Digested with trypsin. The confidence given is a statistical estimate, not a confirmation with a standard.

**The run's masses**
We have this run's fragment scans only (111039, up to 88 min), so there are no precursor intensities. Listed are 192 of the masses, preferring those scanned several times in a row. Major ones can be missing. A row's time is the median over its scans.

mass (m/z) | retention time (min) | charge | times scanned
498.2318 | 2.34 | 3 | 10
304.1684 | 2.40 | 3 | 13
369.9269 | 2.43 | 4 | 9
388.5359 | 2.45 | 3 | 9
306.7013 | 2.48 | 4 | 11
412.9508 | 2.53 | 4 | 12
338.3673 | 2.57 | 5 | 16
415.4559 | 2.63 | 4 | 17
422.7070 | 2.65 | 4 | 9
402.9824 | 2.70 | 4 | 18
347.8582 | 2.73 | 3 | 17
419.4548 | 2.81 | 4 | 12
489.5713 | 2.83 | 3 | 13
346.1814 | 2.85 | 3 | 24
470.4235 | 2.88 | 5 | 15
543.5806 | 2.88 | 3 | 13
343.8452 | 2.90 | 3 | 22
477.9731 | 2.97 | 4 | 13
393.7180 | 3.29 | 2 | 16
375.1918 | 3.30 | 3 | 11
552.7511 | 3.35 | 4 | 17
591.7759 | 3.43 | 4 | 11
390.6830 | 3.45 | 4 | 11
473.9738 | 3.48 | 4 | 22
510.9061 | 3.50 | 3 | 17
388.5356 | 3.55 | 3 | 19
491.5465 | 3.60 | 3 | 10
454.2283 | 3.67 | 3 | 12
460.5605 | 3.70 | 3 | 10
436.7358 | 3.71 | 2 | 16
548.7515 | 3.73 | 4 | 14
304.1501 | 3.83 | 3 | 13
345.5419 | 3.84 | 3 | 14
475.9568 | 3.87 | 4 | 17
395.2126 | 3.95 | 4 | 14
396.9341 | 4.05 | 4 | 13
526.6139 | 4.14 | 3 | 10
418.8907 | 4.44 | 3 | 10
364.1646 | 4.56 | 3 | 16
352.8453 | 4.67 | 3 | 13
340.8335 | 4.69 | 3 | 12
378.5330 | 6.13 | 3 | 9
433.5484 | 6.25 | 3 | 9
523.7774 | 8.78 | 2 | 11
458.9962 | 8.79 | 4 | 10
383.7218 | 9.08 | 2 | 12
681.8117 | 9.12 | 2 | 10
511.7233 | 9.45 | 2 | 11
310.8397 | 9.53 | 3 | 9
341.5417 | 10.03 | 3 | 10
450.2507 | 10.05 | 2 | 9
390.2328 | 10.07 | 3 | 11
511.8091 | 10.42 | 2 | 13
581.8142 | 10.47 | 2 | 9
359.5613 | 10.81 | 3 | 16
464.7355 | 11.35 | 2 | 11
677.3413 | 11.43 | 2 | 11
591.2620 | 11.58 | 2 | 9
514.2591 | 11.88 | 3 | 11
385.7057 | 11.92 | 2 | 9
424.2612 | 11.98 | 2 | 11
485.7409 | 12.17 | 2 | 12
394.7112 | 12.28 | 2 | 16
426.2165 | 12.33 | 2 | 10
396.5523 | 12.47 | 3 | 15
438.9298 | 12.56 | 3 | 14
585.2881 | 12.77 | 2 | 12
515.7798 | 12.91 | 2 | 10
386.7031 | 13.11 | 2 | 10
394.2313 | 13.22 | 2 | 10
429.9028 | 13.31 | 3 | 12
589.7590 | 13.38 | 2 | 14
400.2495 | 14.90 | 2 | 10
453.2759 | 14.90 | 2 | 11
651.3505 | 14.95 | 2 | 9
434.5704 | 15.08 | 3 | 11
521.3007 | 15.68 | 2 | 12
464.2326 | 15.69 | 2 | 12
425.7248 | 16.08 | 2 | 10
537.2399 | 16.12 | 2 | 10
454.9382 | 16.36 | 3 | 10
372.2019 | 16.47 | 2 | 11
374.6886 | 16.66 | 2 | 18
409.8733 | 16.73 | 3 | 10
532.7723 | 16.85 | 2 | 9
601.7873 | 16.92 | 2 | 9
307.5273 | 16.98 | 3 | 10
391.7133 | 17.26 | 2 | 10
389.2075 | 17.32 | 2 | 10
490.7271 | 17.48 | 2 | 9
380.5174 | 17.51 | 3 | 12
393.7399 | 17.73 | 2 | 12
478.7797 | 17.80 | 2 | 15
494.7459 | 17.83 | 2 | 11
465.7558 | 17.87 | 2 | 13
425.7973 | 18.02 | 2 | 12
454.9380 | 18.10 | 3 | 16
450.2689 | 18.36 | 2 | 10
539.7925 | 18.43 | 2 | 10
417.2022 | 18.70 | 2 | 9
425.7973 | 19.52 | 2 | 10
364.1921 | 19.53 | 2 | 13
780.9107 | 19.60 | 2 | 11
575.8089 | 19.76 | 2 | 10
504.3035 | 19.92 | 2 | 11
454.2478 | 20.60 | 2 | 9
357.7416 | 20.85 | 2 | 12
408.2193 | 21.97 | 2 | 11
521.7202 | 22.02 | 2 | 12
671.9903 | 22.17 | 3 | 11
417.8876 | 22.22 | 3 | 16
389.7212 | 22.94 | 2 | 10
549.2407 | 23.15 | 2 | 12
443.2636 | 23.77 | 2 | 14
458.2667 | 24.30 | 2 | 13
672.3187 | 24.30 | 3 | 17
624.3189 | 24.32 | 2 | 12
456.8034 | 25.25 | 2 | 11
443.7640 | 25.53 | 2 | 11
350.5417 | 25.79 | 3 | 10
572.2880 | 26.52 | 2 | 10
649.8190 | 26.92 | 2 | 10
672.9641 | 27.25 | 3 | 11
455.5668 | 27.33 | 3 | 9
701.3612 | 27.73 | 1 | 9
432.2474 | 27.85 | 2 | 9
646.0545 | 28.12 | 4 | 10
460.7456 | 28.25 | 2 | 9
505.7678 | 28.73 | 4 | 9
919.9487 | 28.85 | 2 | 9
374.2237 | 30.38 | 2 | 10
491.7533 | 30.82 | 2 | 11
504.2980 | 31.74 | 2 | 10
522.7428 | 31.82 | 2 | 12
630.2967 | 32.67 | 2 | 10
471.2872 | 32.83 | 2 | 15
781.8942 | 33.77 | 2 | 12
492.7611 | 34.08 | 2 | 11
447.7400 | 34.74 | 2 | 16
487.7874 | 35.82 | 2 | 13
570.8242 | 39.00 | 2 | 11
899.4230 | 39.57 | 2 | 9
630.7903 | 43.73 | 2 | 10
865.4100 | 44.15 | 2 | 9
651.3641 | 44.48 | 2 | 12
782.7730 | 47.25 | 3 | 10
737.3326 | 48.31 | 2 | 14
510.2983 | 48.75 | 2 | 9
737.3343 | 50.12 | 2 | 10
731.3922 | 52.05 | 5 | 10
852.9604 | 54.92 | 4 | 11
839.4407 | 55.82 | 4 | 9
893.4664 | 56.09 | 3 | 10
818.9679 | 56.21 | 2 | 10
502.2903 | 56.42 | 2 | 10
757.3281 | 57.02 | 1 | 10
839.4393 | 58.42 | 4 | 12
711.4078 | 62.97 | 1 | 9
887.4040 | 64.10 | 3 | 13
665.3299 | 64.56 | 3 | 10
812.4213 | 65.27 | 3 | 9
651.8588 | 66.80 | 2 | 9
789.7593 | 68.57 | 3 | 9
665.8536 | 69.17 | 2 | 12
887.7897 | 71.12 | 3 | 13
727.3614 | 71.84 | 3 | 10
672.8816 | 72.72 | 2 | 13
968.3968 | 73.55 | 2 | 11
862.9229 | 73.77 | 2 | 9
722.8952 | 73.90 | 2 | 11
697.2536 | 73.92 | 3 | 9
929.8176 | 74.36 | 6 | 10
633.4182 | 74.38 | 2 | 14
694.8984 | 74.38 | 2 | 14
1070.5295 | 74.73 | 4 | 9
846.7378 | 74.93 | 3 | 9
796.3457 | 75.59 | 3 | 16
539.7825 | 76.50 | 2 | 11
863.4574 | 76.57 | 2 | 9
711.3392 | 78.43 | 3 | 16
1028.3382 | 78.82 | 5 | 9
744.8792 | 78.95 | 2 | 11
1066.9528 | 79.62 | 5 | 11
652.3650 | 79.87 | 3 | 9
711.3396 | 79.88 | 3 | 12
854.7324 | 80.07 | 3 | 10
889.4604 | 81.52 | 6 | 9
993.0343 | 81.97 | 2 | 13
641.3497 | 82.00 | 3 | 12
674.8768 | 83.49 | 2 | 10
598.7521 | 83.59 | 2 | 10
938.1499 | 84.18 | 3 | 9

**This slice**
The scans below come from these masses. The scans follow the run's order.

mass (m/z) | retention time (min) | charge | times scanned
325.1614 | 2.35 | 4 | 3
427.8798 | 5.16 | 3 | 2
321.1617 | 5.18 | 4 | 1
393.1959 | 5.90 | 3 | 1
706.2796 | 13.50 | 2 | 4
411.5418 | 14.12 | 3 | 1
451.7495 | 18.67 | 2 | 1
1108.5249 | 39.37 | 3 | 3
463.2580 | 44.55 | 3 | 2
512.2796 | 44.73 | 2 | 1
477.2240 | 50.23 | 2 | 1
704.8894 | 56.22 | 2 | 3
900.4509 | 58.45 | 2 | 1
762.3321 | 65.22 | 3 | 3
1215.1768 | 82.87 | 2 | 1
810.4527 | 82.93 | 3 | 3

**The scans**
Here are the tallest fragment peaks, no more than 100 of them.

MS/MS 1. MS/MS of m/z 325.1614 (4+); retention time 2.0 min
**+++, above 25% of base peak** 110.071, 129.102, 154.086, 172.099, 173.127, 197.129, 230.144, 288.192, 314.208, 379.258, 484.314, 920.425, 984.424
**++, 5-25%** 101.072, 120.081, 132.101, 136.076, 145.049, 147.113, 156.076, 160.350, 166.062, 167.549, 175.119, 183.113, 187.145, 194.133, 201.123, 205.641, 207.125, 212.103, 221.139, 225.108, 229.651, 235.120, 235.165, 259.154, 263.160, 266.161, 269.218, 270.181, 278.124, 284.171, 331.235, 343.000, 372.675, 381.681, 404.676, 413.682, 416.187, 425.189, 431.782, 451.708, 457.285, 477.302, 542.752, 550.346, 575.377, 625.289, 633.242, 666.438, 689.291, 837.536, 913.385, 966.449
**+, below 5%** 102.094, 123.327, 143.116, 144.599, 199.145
ID: LTVASHEEM(+15.99)HK
Assignment confidence: 0.99
Not ruled out: none
Fragment ions:
m/z 110.071: imm. H
m/z 129.102: y1-18
m/z 147.113: y1
m/z 187.145: a2
m/z 197.129: b2-18
m/z 266.161: y2-18
m/z 284.171: y2
m/z 314.208: b3
m/z 381.681: y6-64(2+)
m/z 404.676: y6-18(2+)
m/z 413.682: y6(2+)
m/z 689.291: y5
m/z 913.385: y7
m/z 920.425: y8-64
m/z 984.424: y8

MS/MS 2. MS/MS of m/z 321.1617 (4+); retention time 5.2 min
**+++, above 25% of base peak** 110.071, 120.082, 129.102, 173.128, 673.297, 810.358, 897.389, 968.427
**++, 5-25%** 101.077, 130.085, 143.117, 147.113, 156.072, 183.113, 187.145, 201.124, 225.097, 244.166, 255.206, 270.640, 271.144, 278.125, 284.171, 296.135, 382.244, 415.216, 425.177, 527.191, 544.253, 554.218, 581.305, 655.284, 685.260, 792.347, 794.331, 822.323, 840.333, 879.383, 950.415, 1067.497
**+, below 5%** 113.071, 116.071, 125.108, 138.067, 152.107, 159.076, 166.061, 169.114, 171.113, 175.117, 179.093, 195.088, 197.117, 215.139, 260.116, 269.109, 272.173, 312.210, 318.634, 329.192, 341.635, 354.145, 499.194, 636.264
Against scan 1, this peptide measures about 16.00 Da lighter. The peaks in common include that scan's y1 and y2. Moved by the same mass: scan 1's y5 to 673.297, y7 to 897.389, y8 to 968.427.
ID: LTVASHEEMHK
Assignment confidence: 0.99
Not ruled out: none
Fragment ions:
m/z 110.071: imm. H
m/z 129.102: y1-18
m/z 130.085: y1-17
m/z 143.117: VA-28 internal
m/z 147.113: y1
m/z 159.076: AS internal
m/z 171.113: VA internal
m/z 173.128: TV-28 internal
m/z 183.113: TV-18 internal
m/z 187.145: a2
m/z 201.124: TV internal
m/z 215.139: b2
m/z 225.097: SH internal
m/z 269.109: MH internal
m/z 278.125: ASH-18 internal
m/z 284.171: y2
m/z 296.135: ASH internal
m/z 415.216: y3
m/z 425.177: ASHE internal
m/z 527.191: HEEM internal
m/z 544.253: y4
m/z 655.284: y5-18
m/z 673.297: y5
m/z 792.347: y6-18
m/z 810.358: y6
m/z 879.383: y7-18
m/z 897.389: y7
m/z 950.415: y8-18
m/z 968.427: y8
m/z 1067.497: y9

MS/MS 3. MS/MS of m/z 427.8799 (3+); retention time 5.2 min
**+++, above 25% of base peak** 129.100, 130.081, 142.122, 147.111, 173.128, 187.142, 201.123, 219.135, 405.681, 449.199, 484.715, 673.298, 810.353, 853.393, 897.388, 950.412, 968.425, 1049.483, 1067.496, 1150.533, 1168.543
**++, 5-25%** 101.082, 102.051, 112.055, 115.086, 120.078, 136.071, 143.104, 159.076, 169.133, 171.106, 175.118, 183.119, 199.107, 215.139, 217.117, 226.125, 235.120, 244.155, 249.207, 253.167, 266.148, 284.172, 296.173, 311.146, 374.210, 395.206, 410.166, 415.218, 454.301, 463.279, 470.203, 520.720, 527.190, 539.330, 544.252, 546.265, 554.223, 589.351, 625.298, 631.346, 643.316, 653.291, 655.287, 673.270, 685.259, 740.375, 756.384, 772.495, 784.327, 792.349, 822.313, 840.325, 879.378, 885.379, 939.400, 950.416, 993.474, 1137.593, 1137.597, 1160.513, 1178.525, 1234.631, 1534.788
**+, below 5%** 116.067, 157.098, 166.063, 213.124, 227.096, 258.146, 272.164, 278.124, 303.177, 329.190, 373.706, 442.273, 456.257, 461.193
Same neutral mass as scan 2, in a different charge state and at about the same time. Recurring here: that scan's y2, y3, y4, y5, y6, y7, y8 and y9.
ID: LTVASHEEMHK
Assignment confidence: 0.99
Not ruled out: none
Fragment ions:
m/z 147.111: y1
m/z 159.076: AS internal
m/z 173.128: TV-28 internal
m/z 187.142: a2
m/z 201.123: TV internal
m/z 215.139: b2
m/z 258.146: VAS internal
m/z 284.172: y2
m/z 395.206: VASH internal
m/z 405.681: y6(2+)
m/z 415.218: y3
m/z 449.199: y7(2+)
m/z 484.715: y8(2+)
m/z 527.190: HEEM internal
m/z 544.252: y4
m/z 655.287: y5-18
m/z 673.298: y5
m/z 792.349: y6-18
m/z 810.353: y6
m/z 879.378: y7-18
m/z 897.388: y7
m/z 950.416: y8-18
m/z 968.425: y8
m/z 1049.483: y9-18
m/z 1067.496: y9
m/z 1150.533: y10-18
m/z 1168.543: y10

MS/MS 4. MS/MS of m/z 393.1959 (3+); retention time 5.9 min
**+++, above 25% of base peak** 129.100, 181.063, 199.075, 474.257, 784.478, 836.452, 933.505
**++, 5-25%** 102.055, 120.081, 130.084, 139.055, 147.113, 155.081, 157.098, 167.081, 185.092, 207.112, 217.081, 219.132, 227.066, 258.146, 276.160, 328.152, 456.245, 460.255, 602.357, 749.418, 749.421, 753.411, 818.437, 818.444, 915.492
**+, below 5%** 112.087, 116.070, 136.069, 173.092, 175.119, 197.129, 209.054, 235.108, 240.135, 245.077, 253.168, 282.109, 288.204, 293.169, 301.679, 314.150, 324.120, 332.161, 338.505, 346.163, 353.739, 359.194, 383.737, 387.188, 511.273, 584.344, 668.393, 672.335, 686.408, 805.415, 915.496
ID: EDPSFKPTEK
Assignment confidence: 0.99
Not ruled out: none
Fragment ions:
m/z 102.055: a1
m/z 120.081: imm. F
m/z 130.084: y1-17
m/z 147.113: y1
m/z 157.098: PS-28 internal
m/z 167.081: PS-18 internal
m/z 185.092: PS internal
m/z 207.112: SF-28 internal
m/z 217.081: a2
m/z 227.066: b2-18
m/z 235.108: SF internal
m/z 245.077: b2
m/z 258.146: y2-18
m/z 293.169: y5-17(2+)
m/z 301.679: y5(2+)
m/z 314.150: PSF-18 internal
m/z 324.120: b3-18
m/z 328.152: PTE internal
m/z 332.161: PSF internal
m/z 359.194: y3-18
m/z 387.188: precursor-18(3+)
m/z 456.245: y4-18
m/z 460.255: PSFK internal
m/z 474.257: y4
m/z 584.344: y5-18
m/z 602.357: y5
m/z 749.418: y6
m/z 818.444: y7-18
m/z 836.452: y7
m/z 915.492: y8-18
m/z 933.505: y8

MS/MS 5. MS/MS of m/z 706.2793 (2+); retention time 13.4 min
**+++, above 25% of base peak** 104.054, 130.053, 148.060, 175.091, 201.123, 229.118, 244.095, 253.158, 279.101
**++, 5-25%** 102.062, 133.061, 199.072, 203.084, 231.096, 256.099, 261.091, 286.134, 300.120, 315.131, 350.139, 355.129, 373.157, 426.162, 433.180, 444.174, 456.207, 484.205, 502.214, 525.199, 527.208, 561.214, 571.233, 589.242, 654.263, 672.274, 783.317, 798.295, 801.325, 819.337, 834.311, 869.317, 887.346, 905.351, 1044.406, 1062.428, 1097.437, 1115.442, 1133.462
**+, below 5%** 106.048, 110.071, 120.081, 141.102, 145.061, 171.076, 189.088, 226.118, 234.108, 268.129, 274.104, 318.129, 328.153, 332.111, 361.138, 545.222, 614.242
ID: DIGSESTEDQAME
Assignment confidence: 0.99
Not ruled out: none
Fragment ions:
m/z 104.054: imm. M
m/z 145.061: GS internal
m/z 148.060: y1
m/z 171.076: ST-18 internal
m/z 175.091: AM-28 internal
m/z 189.088: ST internal
m/z 201.123: a2
m/z 203.084: AM internal
m/z 229.118: b2
m/z 231.096: TE internal
m/z 244.095: DQ internal
m/z 261.091: y2-18
m/z 268.129: b3-18
m/z 274.104: GSE internal
m/z 279.101: y2
m/z 300.120: EST-18 internal
m/z 315.131: DQA internal
m/z 318.129: EST internal
m/z 350.139: y3
m/z 361.138: GSES internal
m/z 444.174: EDQA internal
m/z 484.205: b5-18
m/z 502.214: b5
m/z 571.233: b6-18
m/z 589.242: b6
m/z 801.325: b8-18
m/z 819.337: b8
m/z 1044.406: b10-18
m/z 1062.428: b10
m/z 1115.442: b11-18
m/z 1133.462: b11

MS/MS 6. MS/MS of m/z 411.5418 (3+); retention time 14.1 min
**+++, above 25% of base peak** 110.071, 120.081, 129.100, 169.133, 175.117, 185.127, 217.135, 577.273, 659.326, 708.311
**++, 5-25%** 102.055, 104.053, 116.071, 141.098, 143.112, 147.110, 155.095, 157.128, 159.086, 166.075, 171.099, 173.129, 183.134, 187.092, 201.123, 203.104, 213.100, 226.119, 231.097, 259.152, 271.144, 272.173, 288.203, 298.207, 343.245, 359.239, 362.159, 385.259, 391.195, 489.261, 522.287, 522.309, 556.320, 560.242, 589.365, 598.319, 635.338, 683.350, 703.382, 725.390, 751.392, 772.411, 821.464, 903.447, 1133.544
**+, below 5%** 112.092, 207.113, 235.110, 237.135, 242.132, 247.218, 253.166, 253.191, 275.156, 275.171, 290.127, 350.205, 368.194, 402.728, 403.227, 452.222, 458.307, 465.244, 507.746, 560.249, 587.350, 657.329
ID: VTEMIHGFGGGK
Assignment confidence: 0.99
Not ruled out: none
Fragment ions:
m/z 102.055: imm. E
m/z 104.053: imm. M
m/z 110.071: imm. H
m/z 120.081: imm. F
m/z 147.110: y1
m/z 173.129: a2
m/z 201.123: b2
m/z 452.222: y9(2+)
m/z 465.244: y5
m/z 507.746: y10-18(2+)
m/z 659.326: y7
m/z 772.411: y8
m/z 903.447: y9
m/z 1133.544: y11

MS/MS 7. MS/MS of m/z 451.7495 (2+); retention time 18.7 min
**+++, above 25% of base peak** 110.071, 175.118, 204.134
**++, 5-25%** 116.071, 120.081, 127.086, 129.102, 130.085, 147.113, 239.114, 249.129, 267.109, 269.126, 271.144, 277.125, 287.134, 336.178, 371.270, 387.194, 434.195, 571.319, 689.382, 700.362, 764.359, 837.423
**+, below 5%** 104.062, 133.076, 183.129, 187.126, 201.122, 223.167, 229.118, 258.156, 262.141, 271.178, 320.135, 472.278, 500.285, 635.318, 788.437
ID: unknown

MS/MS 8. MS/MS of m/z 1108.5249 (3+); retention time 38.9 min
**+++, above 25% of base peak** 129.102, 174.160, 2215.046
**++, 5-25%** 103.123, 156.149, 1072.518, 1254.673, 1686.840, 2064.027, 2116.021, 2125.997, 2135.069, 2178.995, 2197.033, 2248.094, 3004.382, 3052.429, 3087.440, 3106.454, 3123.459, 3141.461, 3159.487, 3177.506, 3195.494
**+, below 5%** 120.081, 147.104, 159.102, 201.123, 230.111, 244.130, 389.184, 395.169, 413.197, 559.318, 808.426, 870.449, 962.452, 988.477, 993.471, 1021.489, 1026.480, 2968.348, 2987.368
ID: not identified

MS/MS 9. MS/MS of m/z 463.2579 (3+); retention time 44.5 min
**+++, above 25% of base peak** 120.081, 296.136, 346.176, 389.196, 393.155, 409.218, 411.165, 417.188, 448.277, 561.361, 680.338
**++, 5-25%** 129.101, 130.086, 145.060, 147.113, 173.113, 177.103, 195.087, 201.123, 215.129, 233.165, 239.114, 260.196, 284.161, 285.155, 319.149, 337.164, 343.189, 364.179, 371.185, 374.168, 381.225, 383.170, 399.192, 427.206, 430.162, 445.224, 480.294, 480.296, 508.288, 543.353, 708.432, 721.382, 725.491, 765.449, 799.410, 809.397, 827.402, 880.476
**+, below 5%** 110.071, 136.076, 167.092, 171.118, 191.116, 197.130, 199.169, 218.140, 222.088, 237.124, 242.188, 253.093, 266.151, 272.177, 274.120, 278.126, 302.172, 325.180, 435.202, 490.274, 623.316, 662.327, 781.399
ID: THGLVN(+0.98)GFLTSLK
Assignment confidence: 0.99
Not ruled out: none
Fragment ions:
m/z 110.071: imm. H
m/z 120.081: imm. F
m/z 129.101: y1-18
m/z 130.086: y1-17
m/z 147.113: y1
m/z 167.092: HG-28 internal
m/z 195.087: HG internal
m/z 201.123: SL internal
m/z 239.114: b2
m/z 242.188: y2-18
m/z 260.196: y2
m/z 272.177: y5-18(2+)
m/z 278.126: b3-18
m/z 284.161: LTS-18 internal
m/z 296.136: b3
m/z 302.172: LTS internal
m/z 381.225: a4
m/z 409.218: b4
m/z 448.277: y4
m/z 480.294: a5
m/z 490.274: y9(2+)
m/z 508.288: b5
m/z 543.353: y5-18
m/z 561.361: y5
m/z 623.316: b6
m/z 662.327: b7-18
m/z 680.338: b7
m/z 708.432: y6
m/z 765.449: y7
m/z 799.410: a8
m/z 809.397: b8-18
m/z 827.402: b8
m/z 880.476: y8

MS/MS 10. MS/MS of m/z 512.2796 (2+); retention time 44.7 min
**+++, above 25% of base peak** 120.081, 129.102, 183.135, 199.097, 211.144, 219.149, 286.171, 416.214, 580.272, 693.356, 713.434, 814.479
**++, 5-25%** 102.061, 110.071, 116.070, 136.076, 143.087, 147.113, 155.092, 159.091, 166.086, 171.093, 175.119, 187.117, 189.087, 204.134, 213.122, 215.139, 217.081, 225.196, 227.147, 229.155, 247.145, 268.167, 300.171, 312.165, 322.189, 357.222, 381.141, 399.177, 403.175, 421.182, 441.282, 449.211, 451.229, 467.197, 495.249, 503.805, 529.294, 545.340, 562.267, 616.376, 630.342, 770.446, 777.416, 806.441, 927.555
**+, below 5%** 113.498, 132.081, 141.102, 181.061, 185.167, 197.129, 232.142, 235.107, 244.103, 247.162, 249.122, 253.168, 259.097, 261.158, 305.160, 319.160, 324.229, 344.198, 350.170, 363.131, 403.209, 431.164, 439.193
ID: VFFTIPDGK
Assignment confidence: 0.95
Not ruled out: none
Fragment ions:
m/z 120.081: imm. F
m/z 129.102: y1-18
m/z 147.113: y1
m/z 204.134: y2
m/z 219.149: a2
m/z 247.145: b2
m/z 319.160: y3
m/z 416.214: y4
m/z 529.294: y5
m/z 630.342: y6
m/z 777.416: y7

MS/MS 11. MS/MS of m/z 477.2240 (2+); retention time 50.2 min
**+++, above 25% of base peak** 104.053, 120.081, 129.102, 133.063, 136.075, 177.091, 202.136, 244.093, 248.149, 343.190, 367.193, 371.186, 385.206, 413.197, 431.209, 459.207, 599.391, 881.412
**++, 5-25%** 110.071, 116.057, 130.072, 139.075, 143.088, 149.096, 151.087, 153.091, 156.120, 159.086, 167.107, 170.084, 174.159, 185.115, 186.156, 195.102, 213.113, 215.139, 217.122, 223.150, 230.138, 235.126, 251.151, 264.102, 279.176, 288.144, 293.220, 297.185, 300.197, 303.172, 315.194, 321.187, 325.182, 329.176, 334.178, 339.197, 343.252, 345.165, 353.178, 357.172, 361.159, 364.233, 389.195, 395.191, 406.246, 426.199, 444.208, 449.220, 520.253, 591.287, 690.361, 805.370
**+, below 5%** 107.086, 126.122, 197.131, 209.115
ID: DQLSFVMN
Assignment confidence: 0.98
Not ruled out: none
Fragment ions:
m/z 104.053: imm. M
m/z 120.081: imm. F
m/z 133.063: y1
m/z 244.093: b2
m/z 264.102: y2
m/z 329.176: a3
m/z 357.172: b3
m/z 426.199: b4-18
m/z 444.208: b4
m/z 591.287: b5

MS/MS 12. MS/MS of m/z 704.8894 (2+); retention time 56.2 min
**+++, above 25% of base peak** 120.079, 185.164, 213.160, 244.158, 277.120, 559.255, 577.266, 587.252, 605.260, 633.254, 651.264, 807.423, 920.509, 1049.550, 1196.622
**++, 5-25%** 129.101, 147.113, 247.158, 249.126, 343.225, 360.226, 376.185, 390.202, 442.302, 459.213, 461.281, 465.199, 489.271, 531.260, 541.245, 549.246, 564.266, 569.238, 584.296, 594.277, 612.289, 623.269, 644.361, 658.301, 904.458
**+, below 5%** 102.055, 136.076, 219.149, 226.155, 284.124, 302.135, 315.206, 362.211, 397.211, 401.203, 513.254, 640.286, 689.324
ID: IVFELYSDVVPK
Assignment confidence: 0.99
Not ruled out: none
Fragment ions:
m/z 102.055: imm. E
m/z 120.079: imm. F
m/z 129.101: y1-18
m/z 136.076: imm. Y
m/z 147.113: y1
m/z 185.164: a2
m/z 213.160: b2
m/z 226.155: y2-18
m/z 284.124: SDV-18 internal
m/z 302.135: SDV internal
m/z 360.226: b3
m/z 376.185: VFE internal
m/z 390.202: FEL internal
m/z 401.203: SDVV internal
m/z 442.302: y4
m/z 465.199: YSDV internal
m/z 489.271: b4
m/z 644.361: y6
m/z 807.423: y7
m/z 920.509: y8
m/z 1049.550: y9
m/z 1196.622: y10

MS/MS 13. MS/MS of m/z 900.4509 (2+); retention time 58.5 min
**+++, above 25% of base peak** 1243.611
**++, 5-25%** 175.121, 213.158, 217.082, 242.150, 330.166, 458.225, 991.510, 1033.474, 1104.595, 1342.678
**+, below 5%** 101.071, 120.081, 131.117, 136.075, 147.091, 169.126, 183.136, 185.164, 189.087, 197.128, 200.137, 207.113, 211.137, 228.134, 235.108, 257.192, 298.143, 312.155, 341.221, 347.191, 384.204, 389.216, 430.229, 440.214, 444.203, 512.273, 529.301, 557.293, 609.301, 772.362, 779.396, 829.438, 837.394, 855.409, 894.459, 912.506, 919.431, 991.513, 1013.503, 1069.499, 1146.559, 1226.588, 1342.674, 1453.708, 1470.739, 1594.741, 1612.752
ID: SEIQVPINFYGYVDR
Assignment confidence: 0.99
Not ruled out: none
Fragment ions:
m/z 101.071: imm. Q
m/z 120.081: imm. F
m/z 136.075: imm. Y
m/z 175.121: y1
m/z 189.087: a2
m/z 197.128: VP internal
m/z 217.082: b2
m/z 228.134: QV internal
m/z 242.150: IQ internal
m/z 312.155: b3-18
m/z 330.166: b3
m/z 341.221: IQV internal
m/z 389.216: y3
m/z 430.229: a4
m/z 440.214: b4-18
m/z 458.225: b4
m/z 529.301: a5
m/z 557.293: b5
m/z 609.301: y5
m/z 772.362: y6
m/z 919.431: y7
m/z 1033.474: y8
m/z 1146.559: y9
m/z 1226.588: y10-17
m/z 1243.611: y10
m/z 1342.678: y11
m/z 1453.708: y12-17
m/z 1470.739: y12

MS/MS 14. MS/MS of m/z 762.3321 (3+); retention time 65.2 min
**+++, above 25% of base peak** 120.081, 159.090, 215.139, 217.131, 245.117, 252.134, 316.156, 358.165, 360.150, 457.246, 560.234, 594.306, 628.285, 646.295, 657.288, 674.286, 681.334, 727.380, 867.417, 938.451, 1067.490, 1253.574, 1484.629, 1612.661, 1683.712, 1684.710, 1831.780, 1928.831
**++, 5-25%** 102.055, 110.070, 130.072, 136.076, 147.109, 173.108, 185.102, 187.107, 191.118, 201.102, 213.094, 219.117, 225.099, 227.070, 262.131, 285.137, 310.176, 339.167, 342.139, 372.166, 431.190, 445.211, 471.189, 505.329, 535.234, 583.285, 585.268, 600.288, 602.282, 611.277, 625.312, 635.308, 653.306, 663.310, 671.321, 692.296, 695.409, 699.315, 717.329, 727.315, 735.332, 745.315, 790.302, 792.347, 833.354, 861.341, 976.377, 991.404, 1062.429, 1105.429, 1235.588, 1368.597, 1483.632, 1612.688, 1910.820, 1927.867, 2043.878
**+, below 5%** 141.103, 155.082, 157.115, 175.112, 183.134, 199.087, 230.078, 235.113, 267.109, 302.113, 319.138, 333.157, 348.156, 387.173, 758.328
ID: IEDPFAEDDWEAWSHFYK
Assignment confidence: 0.99
Not ruled out: none
Fragment ions:
m/z 102.055: imm. E
m/z 110.070: imm. H
m/z 120.081: imm. F
m/z 136.076: imm. Y
m/z 159.090: imm. W
m/z 215.139: a2
m/z 310.176: y2
m/z 348.156: FAE internal
m/z 358.165: b3
m/z 372.166: SHF internal
m/z 431.190: DPFA internal
m/z 445.211: PFAE internal
m/z 457.246: y3
m/z 535.234: SHFY internal
m/z 560.234: PFAED internal
m/z 594.306: y4
m/z 602.282: b5
m/z 681.334: y5
m/z 833.354: y13-18(2+)
m/z 867.417: y6
m/z 938.451: y7
m/z 1067.490: y8
m/z 1253.574: y9
m/z 1368.597: y10
m/z 1483.632: y11
m/z 1612.661: y12
m/z 1683.712: y13
m/z 1684.710: y13 13C
m/z 1910.820: y15-17

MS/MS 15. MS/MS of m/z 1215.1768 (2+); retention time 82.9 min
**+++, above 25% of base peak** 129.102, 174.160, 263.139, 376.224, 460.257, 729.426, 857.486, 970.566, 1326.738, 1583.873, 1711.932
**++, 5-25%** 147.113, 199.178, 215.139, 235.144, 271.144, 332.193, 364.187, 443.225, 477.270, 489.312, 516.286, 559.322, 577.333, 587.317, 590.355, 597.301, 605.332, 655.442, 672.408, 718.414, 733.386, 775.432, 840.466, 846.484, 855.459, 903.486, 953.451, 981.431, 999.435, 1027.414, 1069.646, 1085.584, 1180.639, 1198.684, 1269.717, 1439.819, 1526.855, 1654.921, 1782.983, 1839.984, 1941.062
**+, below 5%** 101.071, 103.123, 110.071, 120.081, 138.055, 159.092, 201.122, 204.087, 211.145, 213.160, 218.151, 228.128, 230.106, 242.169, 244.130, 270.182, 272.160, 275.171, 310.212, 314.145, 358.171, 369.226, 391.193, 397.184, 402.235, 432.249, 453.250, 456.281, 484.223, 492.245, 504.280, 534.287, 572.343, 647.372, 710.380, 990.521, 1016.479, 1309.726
ID: YVLITGAGAGSIGAEVLQGLVQGGAK
Assignment confidence: 0.99
Not ruled out: none
Fragment ions:
m/z 101.071: imm. Q
m/z 129.102: y1-18
m/z 147.113: y1
m/z 201.122: y2-17
m/z 213.160: VL internal
m/z 215.139: IT internal
m/z 218.151: y2
m/z 235.144: a2
m/z 263.139: b2
m/z 270.182: GLV internal
m/z 272.160: ITG internal
m/z 275.171: y3
m/z 314.145: QGGA internal
m/z 332.193: y4
m/z 376.224: b3
m/z 443.225: y5-17
m/z 460.257: y5
m/z 489.312: b4
m/z 559.322: y6
m/z 572.343: b5-18
m/z 590.355: b5
m/z 647.372: b6
m/z 672.408: y7
m/z 718.414: b7
m/z 729.426: y8
m/z 775.432: b8
m/z 840.466: y9-17
m/z 846.484: b9
m/z 857.486: y9
m/z 903.486: b10
m/z 970.566: y10
m/z 990.521: b11
m/z 1069.646: y11
m/z 1085.584: b12-18
m/z 1198.684: y12
m/z 1269.717: y13
m/z 1309.726: y14-17
m/z 1326.738: y14
m/z 1439.819: y15
m/z 1526.855: y16
m/z 1583.873: y17
m/z 1654.921: y18
m/z 1711.932: y19
m/z 1782.983: y20
m/z 1839.984: y21
m/z 1941.062: y22

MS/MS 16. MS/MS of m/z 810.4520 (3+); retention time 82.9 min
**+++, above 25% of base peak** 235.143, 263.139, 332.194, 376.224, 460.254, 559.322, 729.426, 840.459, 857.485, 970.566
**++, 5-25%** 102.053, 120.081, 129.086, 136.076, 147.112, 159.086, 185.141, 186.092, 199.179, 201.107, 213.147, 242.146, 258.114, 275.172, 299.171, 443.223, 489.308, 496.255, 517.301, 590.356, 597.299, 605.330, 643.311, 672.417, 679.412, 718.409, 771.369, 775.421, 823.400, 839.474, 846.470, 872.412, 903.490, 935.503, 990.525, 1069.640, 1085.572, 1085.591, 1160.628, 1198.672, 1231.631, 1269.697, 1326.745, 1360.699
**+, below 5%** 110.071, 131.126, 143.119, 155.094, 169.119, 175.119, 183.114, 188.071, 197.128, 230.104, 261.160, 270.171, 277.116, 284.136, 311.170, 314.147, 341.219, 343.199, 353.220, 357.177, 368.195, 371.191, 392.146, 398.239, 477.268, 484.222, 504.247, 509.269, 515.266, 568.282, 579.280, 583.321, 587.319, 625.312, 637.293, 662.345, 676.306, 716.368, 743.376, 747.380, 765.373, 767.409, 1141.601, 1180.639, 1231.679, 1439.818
Same neutral mass as scan 15, at another charge and at about the same time. Shared peaks include that scan's y8, y9, y10, y11, y12, y13, y14 and y15.
ID: YVLITGAGAGSIGAEVLQGLVQGGAK
Assignment confidence: 0.99
Not ruled out: none
Fragment ions:
m/z 136.076: imm. Y
m/z 147.112: y1
m/z 235.143: a2
m/z 263.139: b2
m/z 275.172: y3
m/z 299.171: LQG internal
m/z 314.147: QGGA internal
m/z 332.194: y4
m/z 341.219: VLQ internal
m/z 343.199: ITGA internal
m/z 357.177: GAEV internal
m/z 371.191: IGAE internal
m/z 376.224: b3
m/z 398.239: VLQG internal
m/z 443.223: y5-17
m/z 460.254: y5
m/z 477.268: y10-17(2+)
m/z 489.308: b4
m/z 559.322: y6
m/z 590.356: b5
m/z 672.417: y7
m/z 718.409: b7
m/z 729.426: y8
m/z 775.421: b8
m/z 840.459: y9-17
m/z 846.470: b9
m/z 857.485: y9
m/z 903.490: b10
m/z 970.566: y10
m/z 990.525: b11
m/z 1069.640: y11
m/z 1085.591: b12-18
m/z 1160.628: b13
m/z 1198.672: y12
m/z 1231.679: b14
m/z 1269.697: y13
m/z 1326.745: y14
m/z 1360.699: b15
m/z 1439.818: y15

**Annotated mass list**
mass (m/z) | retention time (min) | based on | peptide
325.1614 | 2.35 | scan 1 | LTVASHEEM(+15.99)HK
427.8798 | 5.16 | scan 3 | LTVASHEEMHK
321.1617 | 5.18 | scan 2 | LTVASHEEMHK
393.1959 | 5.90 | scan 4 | EDPSFKPTEK
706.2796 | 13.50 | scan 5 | DIGSESTEDQAME
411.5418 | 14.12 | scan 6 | VTEMIHGFGGGK
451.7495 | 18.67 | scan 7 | no label
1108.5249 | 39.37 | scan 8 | no label
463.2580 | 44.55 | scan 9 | THGLVN(+0.98)GFLTSLK
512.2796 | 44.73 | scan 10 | VFFTIPDGK
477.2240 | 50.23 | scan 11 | DQLSFVMN
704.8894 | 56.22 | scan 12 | IVFELYSDVVPK
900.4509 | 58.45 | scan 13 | SEIQVPINFYGYVDR
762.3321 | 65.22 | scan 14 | IEDPFAEDDWEAWSHFYK
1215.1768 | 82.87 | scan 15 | YVLITGAGAGSIGAEVLQGLVQGGAK
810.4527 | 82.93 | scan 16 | YVLITGAGAGSIGAEVLQGLVQGGAK